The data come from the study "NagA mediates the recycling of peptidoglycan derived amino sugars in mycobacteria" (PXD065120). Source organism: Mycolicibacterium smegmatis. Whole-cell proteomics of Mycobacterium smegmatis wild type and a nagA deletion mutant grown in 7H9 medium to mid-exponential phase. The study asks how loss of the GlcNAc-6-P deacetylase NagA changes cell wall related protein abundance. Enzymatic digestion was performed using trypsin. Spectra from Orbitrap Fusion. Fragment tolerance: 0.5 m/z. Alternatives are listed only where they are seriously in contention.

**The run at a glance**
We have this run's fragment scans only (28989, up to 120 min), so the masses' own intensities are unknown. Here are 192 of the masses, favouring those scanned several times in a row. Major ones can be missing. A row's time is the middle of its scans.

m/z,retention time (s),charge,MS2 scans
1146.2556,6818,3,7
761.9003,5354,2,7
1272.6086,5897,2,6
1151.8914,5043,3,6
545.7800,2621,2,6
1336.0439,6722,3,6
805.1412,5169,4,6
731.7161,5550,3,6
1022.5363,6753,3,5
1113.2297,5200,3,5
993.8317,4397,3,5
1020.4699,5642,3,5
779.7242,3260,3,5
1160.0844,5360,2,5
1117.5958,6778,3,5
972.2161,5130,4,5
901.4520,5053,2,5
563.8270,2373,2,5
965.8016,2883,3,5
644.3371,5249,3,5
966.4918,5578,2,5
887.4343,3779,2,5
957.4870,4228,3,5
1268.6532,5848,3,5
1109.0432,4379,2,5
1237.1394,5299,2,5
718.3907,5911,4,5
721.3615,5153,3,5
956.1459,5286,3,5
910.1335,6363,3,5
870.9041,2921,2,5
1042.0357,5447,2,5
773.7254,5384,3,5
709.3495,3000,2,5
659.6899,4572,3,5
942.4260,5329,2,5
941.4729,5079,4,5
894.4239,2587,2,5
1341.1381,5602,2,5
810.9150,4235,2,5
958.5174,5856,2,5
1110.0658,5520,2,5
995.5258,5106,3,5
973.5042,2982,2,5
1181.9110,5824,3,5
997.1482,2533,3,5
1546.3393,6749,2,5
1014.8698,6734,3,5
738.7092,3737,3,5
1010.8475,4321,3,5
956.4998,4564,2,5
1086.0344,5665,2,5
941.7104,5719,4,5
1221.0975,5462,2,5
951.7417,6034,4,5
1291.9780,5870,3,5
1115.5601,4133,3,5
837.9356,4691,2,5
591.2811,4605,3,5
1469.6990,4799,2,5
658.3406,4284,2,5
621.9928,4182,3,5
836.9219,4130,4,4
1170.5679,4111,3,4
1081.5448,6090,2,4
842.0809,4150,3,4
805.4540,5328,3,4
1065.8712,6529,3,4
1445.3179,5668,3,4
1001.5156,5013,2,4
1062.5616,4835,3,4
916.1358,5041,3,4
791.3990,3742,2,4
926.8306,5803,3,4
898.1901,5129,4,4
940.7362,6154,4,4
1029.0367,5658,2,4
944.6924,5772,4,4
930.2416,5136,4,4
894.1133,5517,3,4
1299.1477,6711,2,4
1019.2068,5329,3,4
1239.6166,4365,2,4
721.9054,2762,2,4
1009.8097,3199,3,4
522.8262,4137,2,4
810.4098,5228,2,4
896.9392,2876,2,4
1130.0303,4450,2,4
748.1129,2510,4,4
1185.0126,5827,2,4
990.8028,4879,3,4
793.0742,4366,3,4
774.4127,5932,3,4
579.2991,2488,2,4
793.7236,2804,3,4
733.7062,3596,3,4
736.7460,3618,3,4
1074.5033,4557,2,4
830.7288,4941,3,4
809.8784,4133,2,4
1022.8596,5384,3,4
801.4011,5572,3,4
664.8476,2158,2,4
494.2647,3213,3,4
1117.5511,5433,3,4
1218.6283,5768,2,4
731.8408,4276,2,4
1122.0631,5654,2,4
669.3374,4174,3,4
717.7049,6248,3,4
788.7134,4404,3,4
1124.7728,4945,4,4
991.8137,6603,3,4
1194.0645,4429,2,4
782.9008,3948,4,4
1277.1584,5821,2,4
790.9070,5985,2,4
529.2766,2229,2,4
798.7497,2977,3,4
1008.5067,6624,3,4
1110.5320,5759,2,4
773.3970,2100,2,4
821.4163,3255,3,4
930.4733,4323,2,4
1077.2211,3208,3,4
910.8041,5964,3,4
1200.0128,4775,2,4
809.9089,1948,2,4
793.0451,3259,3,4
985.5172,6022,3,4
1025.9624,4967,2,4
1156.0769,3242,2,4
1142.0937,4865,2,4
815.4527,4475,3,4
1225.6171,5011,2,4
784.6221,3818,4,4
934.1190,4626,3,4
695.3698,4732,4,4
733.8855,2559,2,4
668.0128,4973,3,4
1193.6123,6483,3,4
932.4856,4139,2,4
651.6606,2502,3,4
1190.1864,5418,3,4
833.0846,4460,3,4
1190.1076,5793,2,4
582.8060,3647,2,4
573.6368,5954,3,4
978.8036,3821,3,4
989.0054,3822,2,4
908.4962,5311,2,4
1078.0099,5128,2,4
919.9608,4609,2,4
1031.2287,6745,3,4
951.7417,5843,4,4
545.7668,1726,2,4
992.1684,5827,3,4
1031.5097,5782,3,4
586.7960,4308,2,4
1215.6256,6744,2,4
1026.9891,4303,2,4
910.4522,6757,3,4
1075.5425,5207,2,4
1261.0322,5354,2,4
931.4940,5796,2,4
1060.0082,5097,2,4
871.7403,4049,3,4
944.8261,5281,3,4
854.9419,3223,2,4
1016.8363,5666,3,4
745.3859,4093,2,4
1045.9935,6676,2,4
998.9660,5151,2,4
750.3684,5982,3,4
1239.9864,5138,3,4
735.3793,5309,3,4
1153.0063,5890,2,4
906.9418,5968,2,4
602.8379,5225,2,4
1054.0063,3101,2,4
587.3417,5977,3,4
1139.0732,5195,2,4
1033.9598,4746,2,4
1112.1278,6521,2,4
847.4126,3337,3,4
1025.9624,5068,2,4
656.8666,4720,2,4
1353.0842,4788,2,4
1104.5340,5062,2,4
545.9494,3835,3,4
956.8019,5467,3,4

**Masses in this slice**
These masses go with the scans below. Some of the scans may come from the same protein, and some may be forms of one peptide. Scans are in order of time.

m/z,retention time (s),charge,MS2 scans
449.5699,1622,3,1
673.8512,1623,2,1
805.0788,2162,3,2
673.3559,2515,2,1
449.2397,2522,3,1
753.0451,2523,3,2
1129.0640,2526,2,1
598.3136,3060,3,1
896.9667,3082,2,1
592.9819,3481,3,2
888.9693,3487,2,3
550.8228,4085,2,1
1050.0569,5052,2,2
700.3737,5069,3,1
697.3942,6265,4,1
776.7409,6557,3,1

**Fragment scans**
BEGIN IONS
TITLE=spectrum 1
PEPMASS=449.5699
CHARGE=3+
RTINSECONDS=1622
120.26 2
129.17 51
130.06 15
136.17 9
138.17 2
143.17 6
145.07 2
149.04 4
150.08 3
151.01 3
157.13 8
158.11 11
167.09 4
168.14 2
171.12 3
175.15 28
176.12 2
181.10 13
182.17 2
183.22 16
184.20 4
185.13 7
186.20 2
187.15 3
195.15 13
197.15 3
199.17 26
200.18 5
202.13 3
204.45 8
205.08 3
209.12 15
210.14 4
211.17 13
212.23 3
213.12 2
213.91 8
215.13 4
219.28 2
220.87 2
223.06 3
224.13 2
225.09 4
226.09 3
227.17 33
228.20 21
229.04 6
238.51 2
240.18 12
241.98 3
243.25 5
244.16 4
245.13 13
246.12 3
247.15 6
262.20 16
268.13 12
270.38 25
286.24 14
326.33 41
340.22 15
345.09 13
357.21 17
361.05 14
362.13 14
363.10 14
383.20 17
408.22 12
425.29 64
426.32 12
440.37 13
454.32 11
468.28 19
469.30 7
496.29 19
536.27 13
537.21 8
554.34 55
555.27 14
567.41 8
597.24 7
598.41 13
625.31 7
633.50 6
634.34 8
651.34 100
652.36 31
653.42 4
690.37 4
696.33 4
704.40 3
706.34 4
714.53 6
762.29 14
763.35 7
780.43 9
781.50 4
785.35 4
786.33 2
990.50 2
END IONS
Ion assignments:
136.17  Imm-Y
157.13  y1-18
158.11  y1-17
175.15  y1
211.17  b2-17
245.13  y2-17
262.20  y2
326.33  y5^2
357.21  b3
408.22  y3-17
425.29  y3
454.32  b4
536.27  y4-18
554.34  y4
555.27  y4 iso1
567.41  b5
651.34  y5
652.36  y5 iso1
696.33  b6
780.43  y6
781.50  y6 iso1
990.50  y8
Candidate peptides: {"VKEPIEPEYSR": "very high, 98%"}

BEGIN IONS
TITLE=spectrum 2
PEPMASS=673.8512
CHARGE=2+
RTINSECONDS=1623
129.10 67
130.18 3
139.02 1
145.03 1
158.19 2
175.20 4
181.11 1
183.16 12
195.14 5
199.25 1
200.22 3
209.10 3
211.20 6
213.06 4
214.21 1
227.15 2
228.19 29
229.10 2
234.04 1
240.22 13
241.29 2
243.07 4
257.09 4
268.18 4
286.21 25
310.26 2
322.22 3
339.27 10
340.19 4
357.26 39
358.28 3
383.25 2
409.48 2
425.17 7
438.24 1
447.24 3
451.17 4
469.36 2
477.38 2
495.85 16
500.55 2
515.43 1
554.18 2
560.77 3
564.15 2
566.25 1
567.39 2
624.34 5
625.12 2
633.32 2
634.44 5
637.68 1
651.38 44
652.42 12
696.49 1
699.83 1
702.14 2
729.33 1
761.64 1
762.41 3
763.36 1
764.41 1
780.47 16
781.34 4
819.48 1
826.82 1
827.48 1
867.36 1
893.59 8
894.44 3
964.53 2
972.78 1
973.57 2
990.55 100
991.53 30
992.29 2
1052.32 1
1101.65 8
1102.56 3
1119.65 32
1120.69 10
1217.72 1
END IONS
Same neutral mass as scan 1, at another charge and at about the same time. Shared peaks include scan 1's b3, b6, y1, y3, y4, y5, y6 and y8.
Ion assignments:
175.20  y1
200.22  a2
211.20  b2-17
228.19  b2
339.27  b3-18
357.26  b3
358.28  b3 iso1
425.17  y3
447.24  y7^2
495.85  y8^2
554.18  y4
624.34  y10^2
634.44  y5-17
651.38  y5
652.42  y5 iso1
696.49  b6
762.41  y6-18
780.47  y6
781.34  y6 iso1
893.59  y7
894.44  y7 iso1
973.57  y8-17
990.55  y8
991.53  y8 iso1
1101.65  y9-18
1119.65  y9
1120.69  y9 iso1
Candidate peptides: {"VKEPIEPEYSR": "very high, 99%"}

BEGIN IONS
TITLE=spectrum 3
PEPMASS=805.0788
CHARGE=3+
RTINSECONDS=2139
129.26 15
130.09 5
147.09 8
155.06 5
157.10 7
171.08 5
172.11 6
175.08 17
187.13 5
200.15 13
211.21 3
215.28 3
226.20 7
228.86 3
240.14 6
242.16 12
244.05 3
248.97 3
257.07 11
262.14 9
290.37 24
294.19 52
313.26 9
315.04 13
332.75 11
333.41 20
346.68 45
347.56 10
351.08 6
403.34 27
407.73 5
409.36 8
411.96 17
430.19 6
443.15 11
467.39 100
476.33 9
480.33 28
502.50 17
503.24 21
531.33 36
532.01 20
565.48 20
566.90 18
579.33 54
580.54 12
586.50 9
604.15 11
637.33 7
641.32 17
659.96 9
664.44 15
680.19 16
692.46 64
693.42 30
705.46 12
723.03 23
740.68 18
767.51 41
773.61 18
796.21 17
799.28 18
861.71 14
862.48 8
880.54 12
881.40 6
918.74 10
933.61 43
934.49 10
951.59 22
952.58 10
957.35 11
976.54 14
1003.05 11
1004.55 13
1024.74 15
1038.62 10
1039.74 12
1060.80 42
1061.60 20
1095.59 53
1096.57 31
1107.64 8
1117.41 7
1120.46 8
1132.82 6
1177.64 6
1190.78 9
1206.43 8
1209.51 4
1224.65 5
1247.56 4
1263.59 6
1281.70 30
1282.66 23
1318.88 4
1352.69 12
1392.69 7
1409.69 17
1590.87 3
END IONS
Ion assignments:
129.26  a1 or y1-18
147.09  y1
290.37  b5^2
294.19  y2
346.68  b6^2
409.36  y3
467.39  b8^2
476.33  y8^2
480.33  b4
531.33  b10^2
565.48  y4
566.90  b11^2
579.33  b5
586.50  b12-18^2
641.32  y12^2
659.96  b13^2
664.44  a6
692.46  b6
693.42  b6 iso1
705.46  y14^2
723.03  b15-18^2
767.51  y6 or b16^2
799.28  parent-18^3
861.71  y17^2
880.54  y7
881.40  y7 iso1
933.61  b8
934.49  b8 iso1
951.59  y8
952.58  y8 iso1
1003.05  b20^2
1004.55  b9
1038.62  y9
1060.80  b21^2
1095.59  y10
1096.57  y10 iso1
1132.82  b11
1224.65  y11
1263.59  y12-18
1281.70  y12
1282.66  y12 iso1
1318.88  b13
1352.69  y13
1392.69  y14-17
1409.69  y14
1590.87  y16-18
Candidate peptides: {"RGHEVIIQAGAGEGSAISDRDFK": "very high, 99%"}

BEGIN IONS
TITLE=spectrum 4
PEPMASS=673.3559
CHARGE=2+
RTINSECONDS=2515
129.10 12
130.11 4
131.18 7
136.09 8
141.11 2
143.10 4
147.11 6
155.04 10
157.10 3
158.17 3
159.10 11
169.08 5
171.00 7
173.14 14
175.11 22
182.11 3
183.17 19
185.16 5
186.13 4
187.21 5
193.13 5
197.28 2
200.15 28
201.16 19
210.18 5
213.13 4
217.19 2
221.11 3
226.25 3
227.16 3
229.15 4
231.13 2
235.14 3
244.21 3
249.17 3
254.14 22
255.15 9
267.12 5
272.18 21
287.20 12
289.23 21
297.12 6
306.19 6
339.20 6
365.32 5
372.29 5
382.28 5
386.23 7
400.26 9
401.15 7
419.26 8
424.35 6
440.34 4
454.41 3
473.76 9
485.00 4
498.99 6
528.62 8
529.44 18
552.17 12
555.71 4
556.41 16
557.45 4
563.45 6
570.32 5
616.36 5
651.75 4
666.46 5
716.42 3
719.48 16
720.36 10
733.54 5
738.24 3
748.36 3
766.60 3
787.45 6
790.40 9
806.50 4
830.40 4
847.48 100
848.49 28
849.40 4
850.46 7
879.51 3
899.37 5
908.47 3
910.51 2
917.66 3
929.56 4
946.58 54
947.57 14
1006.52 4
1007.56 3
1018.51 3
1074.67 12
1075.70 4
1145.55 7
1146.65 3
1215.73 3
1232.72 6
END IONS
Ion assignments:
136.09  Imm-Y
158.17  y1-17
173.14  a2
175.11  y1
183.17  b2-18
244.21  a3
254.14  b3-18
272.18  b3
289.23  y2-17
306.19  y2
372.29  a4
382.28  b4-18
400.26  b4
419.26  y3
473.76  y8^2
556.41  y4 or b6
719.48  y5
790.40  y6 or b8
830.40  y7-17
847.48  y7
848.49  y7 iso1
910.51  b9-17
929.56  y8-17
946.58  y8
947.57  y8 iso1
1074.67  y9
1075.70  y9 iso1
1145.55  y10
1146.65  y10 iso1
1215.73  y11-17
1232.72  y11
Candidate peptides: {"LSAQVGAYHLMR": "very high, 99%"}

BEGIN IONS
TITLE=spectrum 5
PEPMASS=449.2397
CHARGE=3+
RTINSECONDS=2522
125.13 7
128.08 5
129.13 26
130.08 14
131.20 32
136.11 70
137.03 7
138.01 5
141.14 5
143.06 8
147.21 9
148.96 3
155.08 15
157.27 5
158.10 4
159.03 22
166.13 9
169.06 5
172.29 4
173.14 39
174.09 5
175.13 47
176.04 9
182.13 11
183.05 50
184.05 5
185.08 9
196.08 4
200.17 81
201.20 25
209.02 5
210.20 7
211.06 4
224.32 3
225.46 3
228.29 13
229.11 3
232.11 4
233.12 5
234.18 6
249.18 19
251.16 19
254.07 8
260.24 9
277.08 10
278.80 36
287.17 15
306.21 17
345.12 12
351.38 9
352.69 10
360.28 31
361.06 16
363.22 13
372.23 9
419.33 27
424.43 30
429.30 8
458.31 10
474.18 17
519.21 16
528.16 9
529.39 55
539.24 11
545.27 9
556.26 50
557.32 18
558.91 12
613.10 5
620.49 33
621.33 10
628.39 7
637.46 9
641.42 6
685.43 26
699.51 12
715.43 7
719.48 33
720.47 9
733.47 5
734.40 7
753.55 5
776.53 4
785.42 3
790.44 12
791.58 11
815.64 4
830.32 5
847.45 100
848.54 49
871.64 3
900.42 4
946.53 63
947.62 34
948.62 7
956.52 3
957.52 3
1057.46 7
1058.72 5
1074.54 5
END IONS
The same neutral mass as scan 4, in a different charge state and at about the same time. The peaks in common include that scan's y1, y2, y3, y5, y7, y8, y8^2 and y9.
Ion assignments:
136.11  Imm-Y
173.14  a2
175.13  y1
183.05  b2-18
278.80  b6^2
306.21  y2
360.28  y5^2
372.23  a4
419.33  y3
424.43  y7^2
474.18  y8^2
539.24  y4-17 or b6-17
556.26  y4 or b6
719.48  y5
720.47  y5 iso1
790.44  y6 or b8
847.45  y7
848.54  y7 iso1
946.53  y8
947.62  y8 iso1
1074.54  y9
Candidate peptides: {"LSAQVGAYHLMR": "very high, 99%"}

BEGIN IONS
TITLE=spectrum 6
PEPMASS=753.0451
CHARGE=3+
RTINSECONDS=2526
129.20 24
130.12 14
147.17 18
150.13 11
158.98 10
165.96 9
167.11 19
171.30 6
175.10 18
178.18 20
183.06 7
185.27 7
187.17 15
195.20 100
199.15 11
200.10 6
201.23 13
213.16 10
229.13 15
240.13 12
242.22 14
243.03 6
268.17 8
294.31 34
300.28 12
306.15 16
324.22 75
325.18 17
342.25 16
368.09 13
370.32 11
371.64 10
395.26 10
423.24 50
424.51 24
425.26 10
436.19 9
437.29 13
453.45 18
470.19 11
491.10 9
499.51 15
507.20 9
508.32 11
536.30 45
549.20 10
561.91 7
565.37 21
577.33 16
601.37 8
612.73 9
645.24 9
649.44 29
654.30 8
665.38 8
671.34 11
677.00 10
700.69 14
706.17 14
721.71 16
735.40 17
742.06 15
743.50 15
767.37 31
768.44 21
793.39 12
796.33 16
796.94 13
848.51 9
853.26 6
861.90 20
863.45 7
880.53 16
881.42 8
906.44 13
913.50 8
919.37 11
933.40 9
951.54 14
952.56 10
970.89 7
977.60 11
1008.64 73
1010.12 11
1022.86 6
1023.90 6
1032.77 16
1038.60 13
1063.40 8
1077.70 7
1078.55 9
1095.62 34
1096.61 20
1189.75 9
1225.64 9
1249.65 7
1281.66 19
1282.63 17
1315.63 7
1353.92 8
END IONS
Compared with scan 3, the neutral mass is about 156.10 Da lighter. Shared peaks include scan 3's y1, y2, y4, y7, y8, y9, y10 and y12. Shifted by that mass, divided by the ion's charge: scan 3's b4 to 324.22 (b3 here), b5 to 423.24 (b4 here), b6 to 536.30 (b5 here), b9 to 848.51 (b8 here), b10^2 to 453.45 (b9^2 here).
Ion assignments:
129.20  y1-18
147.17  y1
167.11  a2
195.20  b2
294.31  y2
306.15  b3-18
324.22  b3
395.26  a4
423.24  b4
453.45  b9^2
508.32  a5 or b11-18^2
536.30  b5
565.37  y4
601.37  b13-18^2
612.73  y11^2 or y18^3
649.44  b6
677.00  y13^2
767.37  y6
848.51  b8
863.45  y7-17
880.53  y7
881.42  y7 iso1
951.54  y8
952.56  y8 iso1
1038.60  y9
1077.70  y10-18
1078.55  y10-17
1095.62  y10
1096.61  y10 iso1
1281.66  y12
1282.63  y12 iso1
Candidate peptides: {"GHEVIIQAGAGEGSAISDRDFK": "very high, 99%"}

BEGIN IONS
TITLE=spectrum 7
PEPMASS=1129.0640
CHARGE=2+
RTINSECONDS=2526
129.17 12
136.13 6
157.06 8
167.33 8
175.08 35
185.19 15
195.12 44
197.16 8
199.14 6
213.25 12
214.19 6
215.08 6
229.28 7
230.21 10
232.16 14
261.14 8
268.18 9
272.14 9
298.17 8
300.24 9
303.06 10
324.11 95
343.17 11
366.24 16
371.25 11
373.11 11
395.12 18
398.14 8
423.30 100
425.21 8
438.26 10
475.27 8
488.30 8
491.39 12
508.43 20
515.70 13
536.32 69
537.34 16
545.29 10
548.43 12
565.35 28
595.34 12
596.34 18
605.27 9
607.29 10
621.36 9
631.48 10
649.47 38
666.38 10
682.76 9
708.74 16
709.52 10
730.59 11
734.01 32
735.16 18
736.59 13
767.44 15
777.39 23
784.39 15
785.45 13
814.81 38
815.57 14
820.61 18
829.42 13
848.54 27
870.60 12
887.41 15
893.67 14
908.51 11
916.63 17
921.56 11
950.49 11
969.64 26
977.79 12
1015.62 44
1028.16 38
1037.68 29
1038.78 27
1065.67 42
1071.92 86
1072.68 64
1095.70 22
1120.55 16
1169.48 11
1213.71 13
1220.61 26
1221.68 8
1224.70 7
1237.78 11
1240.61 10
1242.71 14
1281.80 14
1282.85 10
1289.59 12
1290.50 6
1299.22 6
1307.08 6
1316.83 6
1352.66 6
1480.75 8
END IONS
Same neutral mass as scan 6, in a different charge state and at about the same time. Shared peaks include scan 6's b4, b5, b6, b8, y4, y6, y10 and y12.
Ion assignments:
129.17  y1-18
167.33  a2
195.12  b2
324.11  b3
423.30  b4
508.43  a5 or b11-18^2
536.32  b5
537.34  b5 iso1
565.35  y4
621.36  a6
631.48  b6-18
649.47  b6
767.44  y6
777.39  b7
820.61  a8
848.54  b8
1015.62  b11-18
1095.70  y10
1224.70  y11
1281.80  y12
1282.85  y12 iso1
1289.59  b14-17
1290.50  b14-17 iso1
1352.66  y13
1480.75  y15
Candidate peptides: {"GHEVIIQAGAGEGSAISDRDFK": "very high, 99%"}

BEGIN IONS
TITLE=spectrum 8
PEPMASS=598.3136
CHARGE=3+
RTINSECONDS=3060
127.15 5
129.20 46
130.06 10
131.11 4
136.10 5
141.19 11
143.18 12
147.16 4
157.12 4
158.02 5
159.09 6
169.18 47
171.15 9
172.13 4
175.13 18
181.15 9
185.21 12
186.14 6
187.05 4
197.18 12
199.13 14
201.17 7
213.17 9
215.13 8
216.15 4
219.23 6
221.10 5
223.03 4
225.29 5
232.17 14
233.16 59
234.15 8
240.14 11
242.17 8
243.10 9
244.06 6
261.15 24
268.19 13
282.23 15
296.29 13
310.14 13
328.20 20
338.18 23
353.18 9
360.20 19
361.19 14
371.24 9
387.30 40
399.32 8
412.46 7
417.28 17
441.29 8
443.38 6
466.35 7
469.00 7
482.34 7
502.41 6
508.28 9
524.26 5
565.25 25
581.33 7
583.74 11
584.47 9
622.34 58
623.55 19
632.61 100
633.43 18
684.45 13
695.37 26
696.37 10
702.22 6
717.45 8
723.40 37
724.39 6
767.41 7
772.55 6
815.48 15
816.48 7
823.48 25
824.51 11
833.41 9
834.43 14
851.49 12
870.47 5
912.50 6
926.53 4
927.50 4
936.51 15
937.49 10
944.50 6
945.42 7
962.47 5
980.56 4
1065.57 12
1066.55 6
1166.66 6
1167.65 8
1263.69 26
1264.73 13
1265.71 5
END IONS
Ion assignments:
136.10  Imm-Y
157.12  y1-18
175.13  y1
233.16  a2
243.10  b2-18
261.15  b2
338.18  y2
360.20  b3
399.32  b4-18
417.28  b4
469.00  y7^2
581.33  y4
583.74  y9^2
632.61  y10^2
695.37  y5
696.37  y5 iso1
717.45  y12^2
823.48  y6 or y14^2
936.51  y7
937.49  y7 iso1
1065.57  y8
1066.55  y8 iso1
1166.66  y9
1263.69  y10
1264.73  y10 iso1
Candidate peptides: {"M[Oxidation]LVGIPTEIKNNEYR": "very high, 99%"}

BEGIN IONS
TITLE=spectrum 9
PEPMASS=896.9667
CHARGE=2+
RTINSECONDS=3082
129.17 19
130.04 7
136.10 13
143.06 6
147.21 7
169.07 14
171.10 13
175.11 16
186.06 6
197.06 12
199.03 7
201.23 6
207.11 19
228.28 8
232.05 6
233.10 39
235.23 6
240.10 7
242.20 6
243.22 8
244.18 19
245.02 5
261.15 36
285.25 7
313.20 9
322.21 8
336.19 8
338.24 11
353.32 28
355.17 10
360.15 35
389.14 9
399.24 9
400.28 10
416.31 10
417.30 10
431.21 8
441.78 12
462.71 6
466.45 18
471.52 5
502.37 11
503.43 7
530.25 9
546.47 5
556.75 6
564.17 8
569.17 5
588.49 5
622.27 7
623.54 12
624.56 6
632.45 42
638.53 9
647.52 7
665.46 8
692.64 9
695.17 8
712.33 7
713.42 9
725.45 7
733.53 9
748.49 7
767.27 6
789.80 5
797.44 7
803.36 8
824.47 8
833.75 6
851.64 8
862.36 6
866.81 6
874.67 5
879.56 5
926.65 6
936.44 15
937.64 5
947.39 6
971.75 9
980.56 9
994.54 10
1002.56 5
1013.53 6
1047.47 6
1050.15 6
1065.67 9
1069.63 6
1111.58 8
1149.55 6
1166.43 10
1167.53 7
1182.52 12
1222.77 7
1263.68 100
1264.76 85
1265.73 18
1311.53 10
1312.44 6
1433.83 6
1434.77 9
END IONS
Same neutral mass as scan 8, at another charge and at about the same time. Shared peaks include scan 8's b3, y1, y2, y5, y7, y8, y10 and y10^2.
Ion assignments:
136.10  Imm-Y
175.11  y1
233.10  a2
243.22  b2-18
261.15  b2
338.24  y2
360.15  b3
389.14  a4
399.24  b4-18
502.37  a5
530.25  b5
564.17  y4-17
632.45  y10^2
695.17  y5
936.44  y7
937.64  y7 iso1
1047.47  y8-18
1065.67  y8
1149.55  y9-17
1263.68  y10
1264.76  y10 iso1
1433.83  y12
Candidate peptides: {"M[Oxidation]LVGIPTEIKNNEYR": "very high, 99%"}

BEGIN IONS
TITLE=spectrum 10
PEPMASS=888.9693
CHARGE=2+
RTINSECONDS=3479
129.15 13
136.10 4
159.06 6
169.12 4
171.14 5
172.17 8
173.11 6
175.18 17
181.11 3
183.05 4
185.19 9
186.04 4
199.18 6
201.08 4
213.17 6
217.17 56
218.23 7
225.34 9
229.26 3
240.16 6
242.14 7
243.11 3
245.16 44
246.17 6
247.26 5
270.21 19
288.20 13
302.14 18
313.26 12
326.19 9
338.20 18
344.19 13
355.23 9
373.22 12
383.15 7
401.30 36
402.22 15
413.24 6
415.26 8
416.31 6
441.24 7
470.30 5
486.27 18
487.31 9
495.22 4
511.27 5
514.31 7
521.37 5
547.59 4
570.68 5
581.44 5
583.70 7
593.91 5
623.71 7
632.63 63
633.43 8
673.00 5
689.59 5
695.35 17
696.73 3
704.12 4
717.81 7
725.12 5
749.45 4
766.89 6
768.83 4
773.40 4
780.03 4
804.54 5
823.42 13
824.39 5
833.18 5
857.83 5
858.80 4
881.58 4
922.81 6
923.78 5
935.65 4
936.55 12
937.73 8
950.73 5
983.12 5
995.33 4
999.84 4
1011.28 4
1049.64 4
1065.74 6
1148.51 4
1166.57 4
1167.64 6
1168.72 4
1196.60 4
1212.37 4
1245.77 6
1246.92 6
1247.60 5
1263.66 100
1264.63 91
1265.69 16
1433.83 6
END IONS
Compared with scan 9, the neutral mass is about 15.99 Da lighter. Shared peaks include scan 9's y1, y2, y5, y7, y10, y10^2 and y12. Moved by the same mass: scan 9's b2 to 245.16, b3 to 344.19, b5 to 514.31.
Ion assignments:
136.10  Imm-Y
175.18  y1
217.17  a2
245.16  b2
326.19  b3-18
338.20  y2
344.19  b3
373.22  a4
383.15  b4-18
401.30  b4
486.27  a5
514.31  b5
581.44  y4
632.63  y10^2
695.35  y5
766.89  y13^2
823.42  y6
824.39  y6 iso1
936.55  y7
937.73  y7 iso1
1148.51  y9-18
1166.57  y9
1196.60  b11
1263.66  y10
1264.63  y10 iso1
1433.83  y12
Candidate peptides: {"MLVGIPTEIKNNEYR": "very high, 99%"}

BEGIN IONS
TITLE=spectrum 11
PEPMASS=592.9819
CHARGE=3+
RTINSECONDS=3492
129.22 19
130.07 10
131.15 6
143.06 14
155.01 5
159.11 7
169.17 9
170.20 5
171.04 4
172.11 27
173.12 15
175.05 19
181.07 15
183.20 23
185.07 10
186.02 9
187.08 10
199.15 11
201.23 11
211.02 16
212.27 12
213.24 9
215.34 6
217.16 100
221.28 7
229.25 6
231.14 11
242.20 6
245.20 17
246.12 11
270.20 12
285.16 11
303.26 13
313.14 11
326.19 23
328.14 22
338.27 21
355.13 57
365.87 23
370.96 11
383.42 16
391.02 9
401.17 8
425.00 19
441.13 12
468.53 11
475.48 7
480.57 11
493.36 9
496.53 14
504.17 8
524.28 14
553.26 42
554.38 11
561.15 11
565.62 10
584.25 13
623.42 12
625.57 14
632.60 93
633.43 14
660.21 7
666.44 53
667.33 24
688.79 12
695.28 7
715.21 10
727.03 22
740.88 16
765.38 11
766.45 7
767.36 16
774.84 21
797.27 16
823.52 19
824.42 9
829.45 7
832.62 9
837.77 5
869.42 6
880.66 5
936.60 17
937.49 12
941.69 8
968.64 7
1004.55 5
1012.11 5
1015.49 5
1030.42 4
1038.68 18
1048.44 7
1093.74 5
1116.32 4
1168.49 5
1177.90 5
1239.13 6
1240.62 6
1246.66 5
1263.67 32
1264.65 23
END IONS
Same neutral mass as scan 10, at another charge and at about the same time. Shared peaks include that scan's b2, y1, y2, y5, y7, y10 and y10^2.
Ion assignments:
175.05  y1
217.16  a2
245.20  b2
338.27  y2
632.60  y10^2
695.28  y5
936.60  y7
937.49  y7 iso1
1246.66  y10-17
1263.67  y10
1264.65  y10 iso1
Candidate peptides: {"MLVGIPTEIKNNEYR": "very high, 99%"}

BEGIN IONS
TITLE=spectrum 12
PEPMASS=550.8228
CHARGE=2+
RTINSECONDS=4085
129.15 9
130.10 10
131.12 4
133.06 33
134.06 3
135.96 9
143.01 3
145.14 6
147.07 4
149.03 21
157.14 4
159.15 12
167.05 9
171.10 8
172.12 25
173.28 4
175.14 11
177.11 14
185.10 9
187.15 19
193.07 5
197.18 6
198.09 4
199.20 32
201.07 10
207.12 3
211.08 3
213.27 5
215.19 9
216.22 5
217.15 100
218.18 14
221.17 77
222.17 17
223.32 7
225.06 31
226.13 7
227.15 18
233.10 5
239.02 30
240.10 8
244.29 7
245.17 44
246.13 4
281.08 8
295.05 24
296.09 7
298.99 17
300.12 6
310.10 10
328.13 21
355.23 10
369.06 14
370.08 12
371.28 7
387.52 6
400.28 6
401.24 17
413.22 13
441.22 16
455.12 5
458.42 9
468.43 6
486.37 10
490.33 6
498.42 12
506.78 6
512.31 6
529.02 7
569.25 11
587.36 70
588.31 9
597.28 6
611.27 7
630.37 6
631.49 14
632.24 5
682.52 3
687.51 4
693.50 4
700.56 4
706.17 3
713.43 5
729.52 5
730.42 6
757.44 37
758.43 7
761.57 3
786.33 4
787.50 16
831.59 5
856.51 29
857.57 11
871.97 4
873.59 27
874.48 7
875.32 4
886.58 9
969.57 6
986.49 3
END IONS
Against scan 10, this peptide measures about 676.29 Da lighter. The peaks in common include scan 10's b2 and b4. Moved by the same mass: scan 10's y6 to 147.07 (y1 here), y9 to 490.33 (y4 here), y10 to 587.36 (y5 here), y12 to 757.44 (y7 here).
Ion assignments:
129.15  y1-18
130.10  y1-17
147.07  y1
217.15  a2
227.15  b2-18
245.17  b2
401.24  b4
486.37  a5
490.33  y4
587.36  y5
588.31  y5 iso1
611.27  b6
682.52  y6-18
757.44  y7
758.43  y7 iso1
856.51  y8
857.57  y8 iso1
969.57  y9
Candidate peptides: {"MLVGIPTEIK": "very high, 99%"}

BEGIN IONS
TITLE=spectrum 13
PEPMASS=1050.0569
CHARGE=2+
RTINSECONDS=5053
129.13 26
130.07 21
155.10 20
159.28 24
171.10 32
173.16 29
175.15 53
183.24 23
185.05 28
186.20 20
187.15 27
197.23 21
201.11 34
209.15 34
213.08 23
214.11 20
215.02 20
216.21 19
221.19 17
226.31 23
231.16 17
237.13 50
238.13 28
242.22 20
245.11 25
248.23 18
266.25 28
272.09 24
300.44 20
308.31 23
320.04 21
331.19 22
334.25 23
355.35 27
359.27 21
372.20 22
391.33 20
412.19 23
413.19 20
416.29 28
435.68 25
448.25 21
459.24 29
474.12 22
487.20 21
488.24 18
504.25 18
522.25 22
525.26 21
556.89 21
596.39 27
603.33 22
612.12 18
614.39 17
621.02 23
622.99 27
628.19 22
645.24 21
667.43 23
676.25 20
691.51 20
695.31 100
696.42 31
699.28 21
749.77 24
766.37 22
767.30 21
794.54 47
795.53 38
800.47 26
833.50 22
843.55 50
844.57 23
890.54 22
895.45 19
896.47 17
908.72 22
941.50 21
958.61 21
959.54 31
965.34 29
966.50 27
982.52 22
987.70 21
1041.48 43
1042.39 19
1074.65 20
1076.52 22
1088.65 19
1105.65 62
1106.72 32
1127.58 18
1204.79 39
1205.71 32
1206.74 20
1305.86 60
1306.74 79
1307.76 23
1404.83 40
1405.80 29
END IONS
Ion assignments:
171.10  b2
175.15  y1
242.22  b3
412.19  b5-18
459.24  a6
487.20  b6
667.43  a8
695.31  b8
696.42  b8 iso1
766.37  a9
794.54  b9
843.55  y7
844.57  y7 iso1
895.45  b10
941.50  y8-17
958.61  y8
965.34  y18^2
1041.48  parent-18^2
1088.65  y9-17
1105.65  y9
1106.72  y9 iso1
1204.79  y10
1205.71  y10 iso1
1305.86  y11
1404.83  y12
1405.80  y12 iso1
Candidate peptides: {"VAAGMGAHVTVFDLNINTLR": "very high, 99%"}

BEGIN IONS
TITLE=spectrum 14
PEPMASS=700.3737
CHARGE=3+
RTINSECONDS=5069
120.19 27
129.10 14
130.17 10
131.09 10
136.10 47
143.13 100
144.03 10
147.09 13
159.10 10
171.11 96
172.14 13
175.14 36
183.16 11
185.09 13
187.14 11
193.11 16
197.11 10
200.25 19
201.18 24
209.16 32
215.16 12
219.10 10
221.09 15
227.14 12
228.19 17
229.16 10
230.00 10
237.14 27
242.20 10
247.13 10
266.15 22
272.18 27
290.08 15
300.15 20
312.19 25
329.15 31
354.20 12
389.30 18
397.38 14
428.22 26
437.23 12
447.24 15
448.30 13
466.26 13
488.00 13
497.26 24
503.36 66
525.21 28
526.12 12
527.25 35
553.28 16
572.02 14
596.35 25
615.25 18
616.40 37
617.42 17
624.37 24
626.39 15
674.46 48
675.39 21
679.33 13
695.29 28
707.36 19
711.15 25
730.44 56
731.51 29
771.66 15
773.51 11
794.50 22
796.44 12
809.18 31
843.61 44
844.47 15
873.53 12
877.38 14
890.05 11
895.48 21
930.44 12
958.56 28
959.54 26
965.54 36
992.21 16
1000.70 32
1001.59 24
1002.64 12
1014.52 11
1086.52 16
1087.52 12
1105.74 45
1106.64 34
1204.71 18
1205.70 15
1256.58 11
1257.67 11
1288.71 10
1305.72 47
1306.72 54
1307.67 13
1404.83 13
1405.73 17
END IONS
The same neutral mass as scan 13, at another charge and at about the same time. The peaks in common include that scan's b10, y1, y7, y8, y9, y10, y11 and y12.
Ion assignments:
120.19  Imm-F
143.13  a2
171.11  b2
175.14  y1
242.20  b3
389.30  y3
503.36  y4
616.40  y5
617.42  y5 iso1
695.29  b8
730.44  y6
731.51  y6 iso1
771.66  y13^2
794.50  b9
843.61  y7
844.47  y7 iso1
895.48  b10
958.56  y8
1000.70  y19^2
1105.74  y9
1106.64  y9 iso1
1204.71  y10
1205.70  y10 iso1
1256.58  b13
1257.67  b13 iso1
1288.71  y11-17
1305.72  y11
1404.83  y12
Candidate peptides: {"VAAGMGAHVTVFDLNINTLR": "very high, 99%"}

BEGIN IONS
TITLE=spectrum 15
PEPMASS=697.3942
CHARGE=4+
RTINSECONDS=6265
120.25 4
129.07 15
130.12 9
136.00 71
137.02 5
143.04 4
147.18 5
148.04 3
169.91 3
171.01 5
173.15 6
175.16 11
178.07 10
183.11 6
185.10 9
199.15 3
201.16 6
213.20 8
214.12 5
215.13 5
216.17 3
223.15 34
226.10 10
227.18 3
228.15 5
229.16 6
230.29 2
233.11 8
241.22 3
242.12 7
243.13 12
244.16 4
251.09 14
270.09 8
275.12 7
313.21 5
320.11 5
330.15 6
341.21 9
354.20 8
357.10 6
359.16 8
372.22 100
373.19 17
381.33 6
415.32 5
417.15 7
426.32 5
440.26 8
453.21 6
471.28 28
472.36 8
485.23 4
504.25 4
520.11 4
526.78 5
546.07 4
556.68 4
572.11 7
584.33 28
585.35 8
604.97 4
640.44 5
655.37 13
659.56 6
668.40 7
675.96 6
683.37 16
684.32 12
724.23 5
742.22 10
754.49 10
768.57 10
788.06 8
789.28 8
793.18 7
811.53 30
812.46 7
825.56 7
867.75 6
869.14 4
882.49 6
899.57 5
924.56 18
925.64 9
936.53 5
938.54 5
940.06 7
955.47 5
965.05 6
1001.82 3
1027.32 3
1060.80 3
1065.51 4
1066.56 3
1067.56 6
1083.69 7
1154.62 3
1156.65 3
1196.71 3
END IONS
Ion assignments:
129.07  y1-18
136.00  Imm-Y
147.18  y1
201.16  y2-17
213.20  b4^2
223.15  a2
233.11  b2-18
251.09  b2
275.12  y3
320.11  b3-18
354.20  y4-18
372.22  y4
373.19  y4 iso1
471.28  y5
472.36  y5 iso1
584.33  y6
585.35  y6 iso1
683.37  y7
754.49  y8
768.57  b14^2
811.53  y9
812.46  y9 iso1
882.49  b16^2
924.56  y10
925.64  y10 iso1
Candidate peptides: {"YSSSLELEEAVKKADLVIGAVLVPGAK": "very high, 99%"}

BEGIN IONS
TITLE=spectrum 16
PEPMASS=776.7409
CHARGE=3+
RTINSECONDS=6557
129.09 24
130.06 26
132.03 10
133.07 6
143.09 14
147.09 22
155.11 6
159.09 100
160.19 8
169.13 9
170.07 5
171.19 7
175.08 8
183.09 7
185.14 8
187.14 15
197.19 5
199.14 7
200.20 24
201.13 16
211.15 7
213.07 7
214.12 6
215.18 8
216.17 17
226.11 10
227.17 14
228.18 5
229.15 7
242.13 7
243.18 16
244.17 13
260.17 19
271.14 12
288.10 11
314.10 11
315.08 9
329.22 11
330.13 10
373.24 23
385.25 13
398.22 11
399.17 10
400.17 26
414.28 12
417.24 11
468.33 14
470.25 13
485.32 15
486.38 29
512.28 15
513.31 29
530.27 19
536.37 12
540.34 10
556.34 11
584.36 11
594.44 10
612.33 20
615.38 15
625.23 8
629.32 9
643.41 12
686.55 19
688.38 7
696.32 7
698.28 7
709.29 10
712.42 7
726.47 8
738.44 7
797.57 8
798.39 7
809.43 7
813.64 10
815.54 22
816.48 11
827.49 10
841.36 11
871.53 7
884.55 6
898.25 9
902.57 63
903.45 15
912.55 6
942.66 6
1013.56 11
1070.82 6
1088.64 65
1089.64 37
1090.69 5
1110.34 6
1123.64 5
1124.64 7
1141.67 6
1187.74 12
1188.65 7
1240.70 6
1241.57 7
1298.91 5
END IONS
Ion assignments:
129.09  y1-18
130.06  y1-17
143.09  b2
147.09  y1
159.09  Imm-W
187.14  y3^2
200.20  b3
242.13  y2-18
243.18  y2-17 or a4
260.17  y2
271.14  b4
373.24  y3
400.17  b5
468.33  y4-18
485.32  a6
486.38  y4
513.31  b6
584.36  a7
594.44  y10^2 or b7-18
612.33  b7
615.38  y5
686.55  y6
726.47  b8
797.57  y7-18
809.43  b9-18
815.54  y7
816.48  y7 iso1
827.49  b9
884.55  y8-18
902.57  y8
903.45  y8 iso1
1013.56  b11
1088.64  y9
1089.64  y9 iso1
1123.64  b12-18
1141.67  b12
1187.74  y10
1188.65  y10 iso1
1240.70  b13
Candidate peptides: {"AAGAEIVNTADQVWSEAELLLK": "very high, 99%"}

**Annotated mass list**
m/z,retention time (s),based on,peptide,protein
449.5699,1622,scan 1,VKEPIEPEYSR,ald
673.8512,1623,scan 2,VKEPIEPEYSR,ald
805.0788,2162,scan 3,RGHEVIIQAGAGEGSAISDRDFK,ald
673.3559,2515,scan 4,LSAQVGAYHLMR,ald
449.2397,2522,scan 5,LSAQVGAYHLMR,ald
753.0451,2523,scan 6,GHEVIIQAGAGEGSAISDRDFK,ald
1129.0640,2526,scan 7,GHEVIIQAGAGEGSAISDRDFK,ald
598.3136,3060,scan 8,M[Oxidation]LVGIPTEIKNNEYR,ald
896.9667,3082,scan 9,M[Oxidation]LVGIPTEIKNNEYR,ald
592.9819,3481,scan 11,MLVGIPTEIKNNEYR,ald
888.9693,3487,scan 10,MLVGIPTEIKNNEYR,ald
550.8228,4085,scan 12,MLVGIPTEIK,ald
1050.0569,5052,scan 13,VAAGMGAHVTVFDLNINTLR,ald
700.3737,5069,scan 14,VAAGMGAHVTVFDLNINTLR,ald
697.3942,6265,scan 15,YSSSLELEEAVKKADLVIGAVLVPGAK,ald
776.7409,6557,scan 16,AAGAEIVNTADQVWSEAELLLK,ald

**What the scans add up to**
- Scans 1, 2, 3, 4, 5, 6, 7, 8, 9, 10, 11, 12, 13, 14, 15 and 16: 9 peptides of Alanine dehydrogenase (ald, A0QVQ8). These scans cover residues 1-15, 29-84, 140-151, 186-205 and 219-245 of its 371 residues.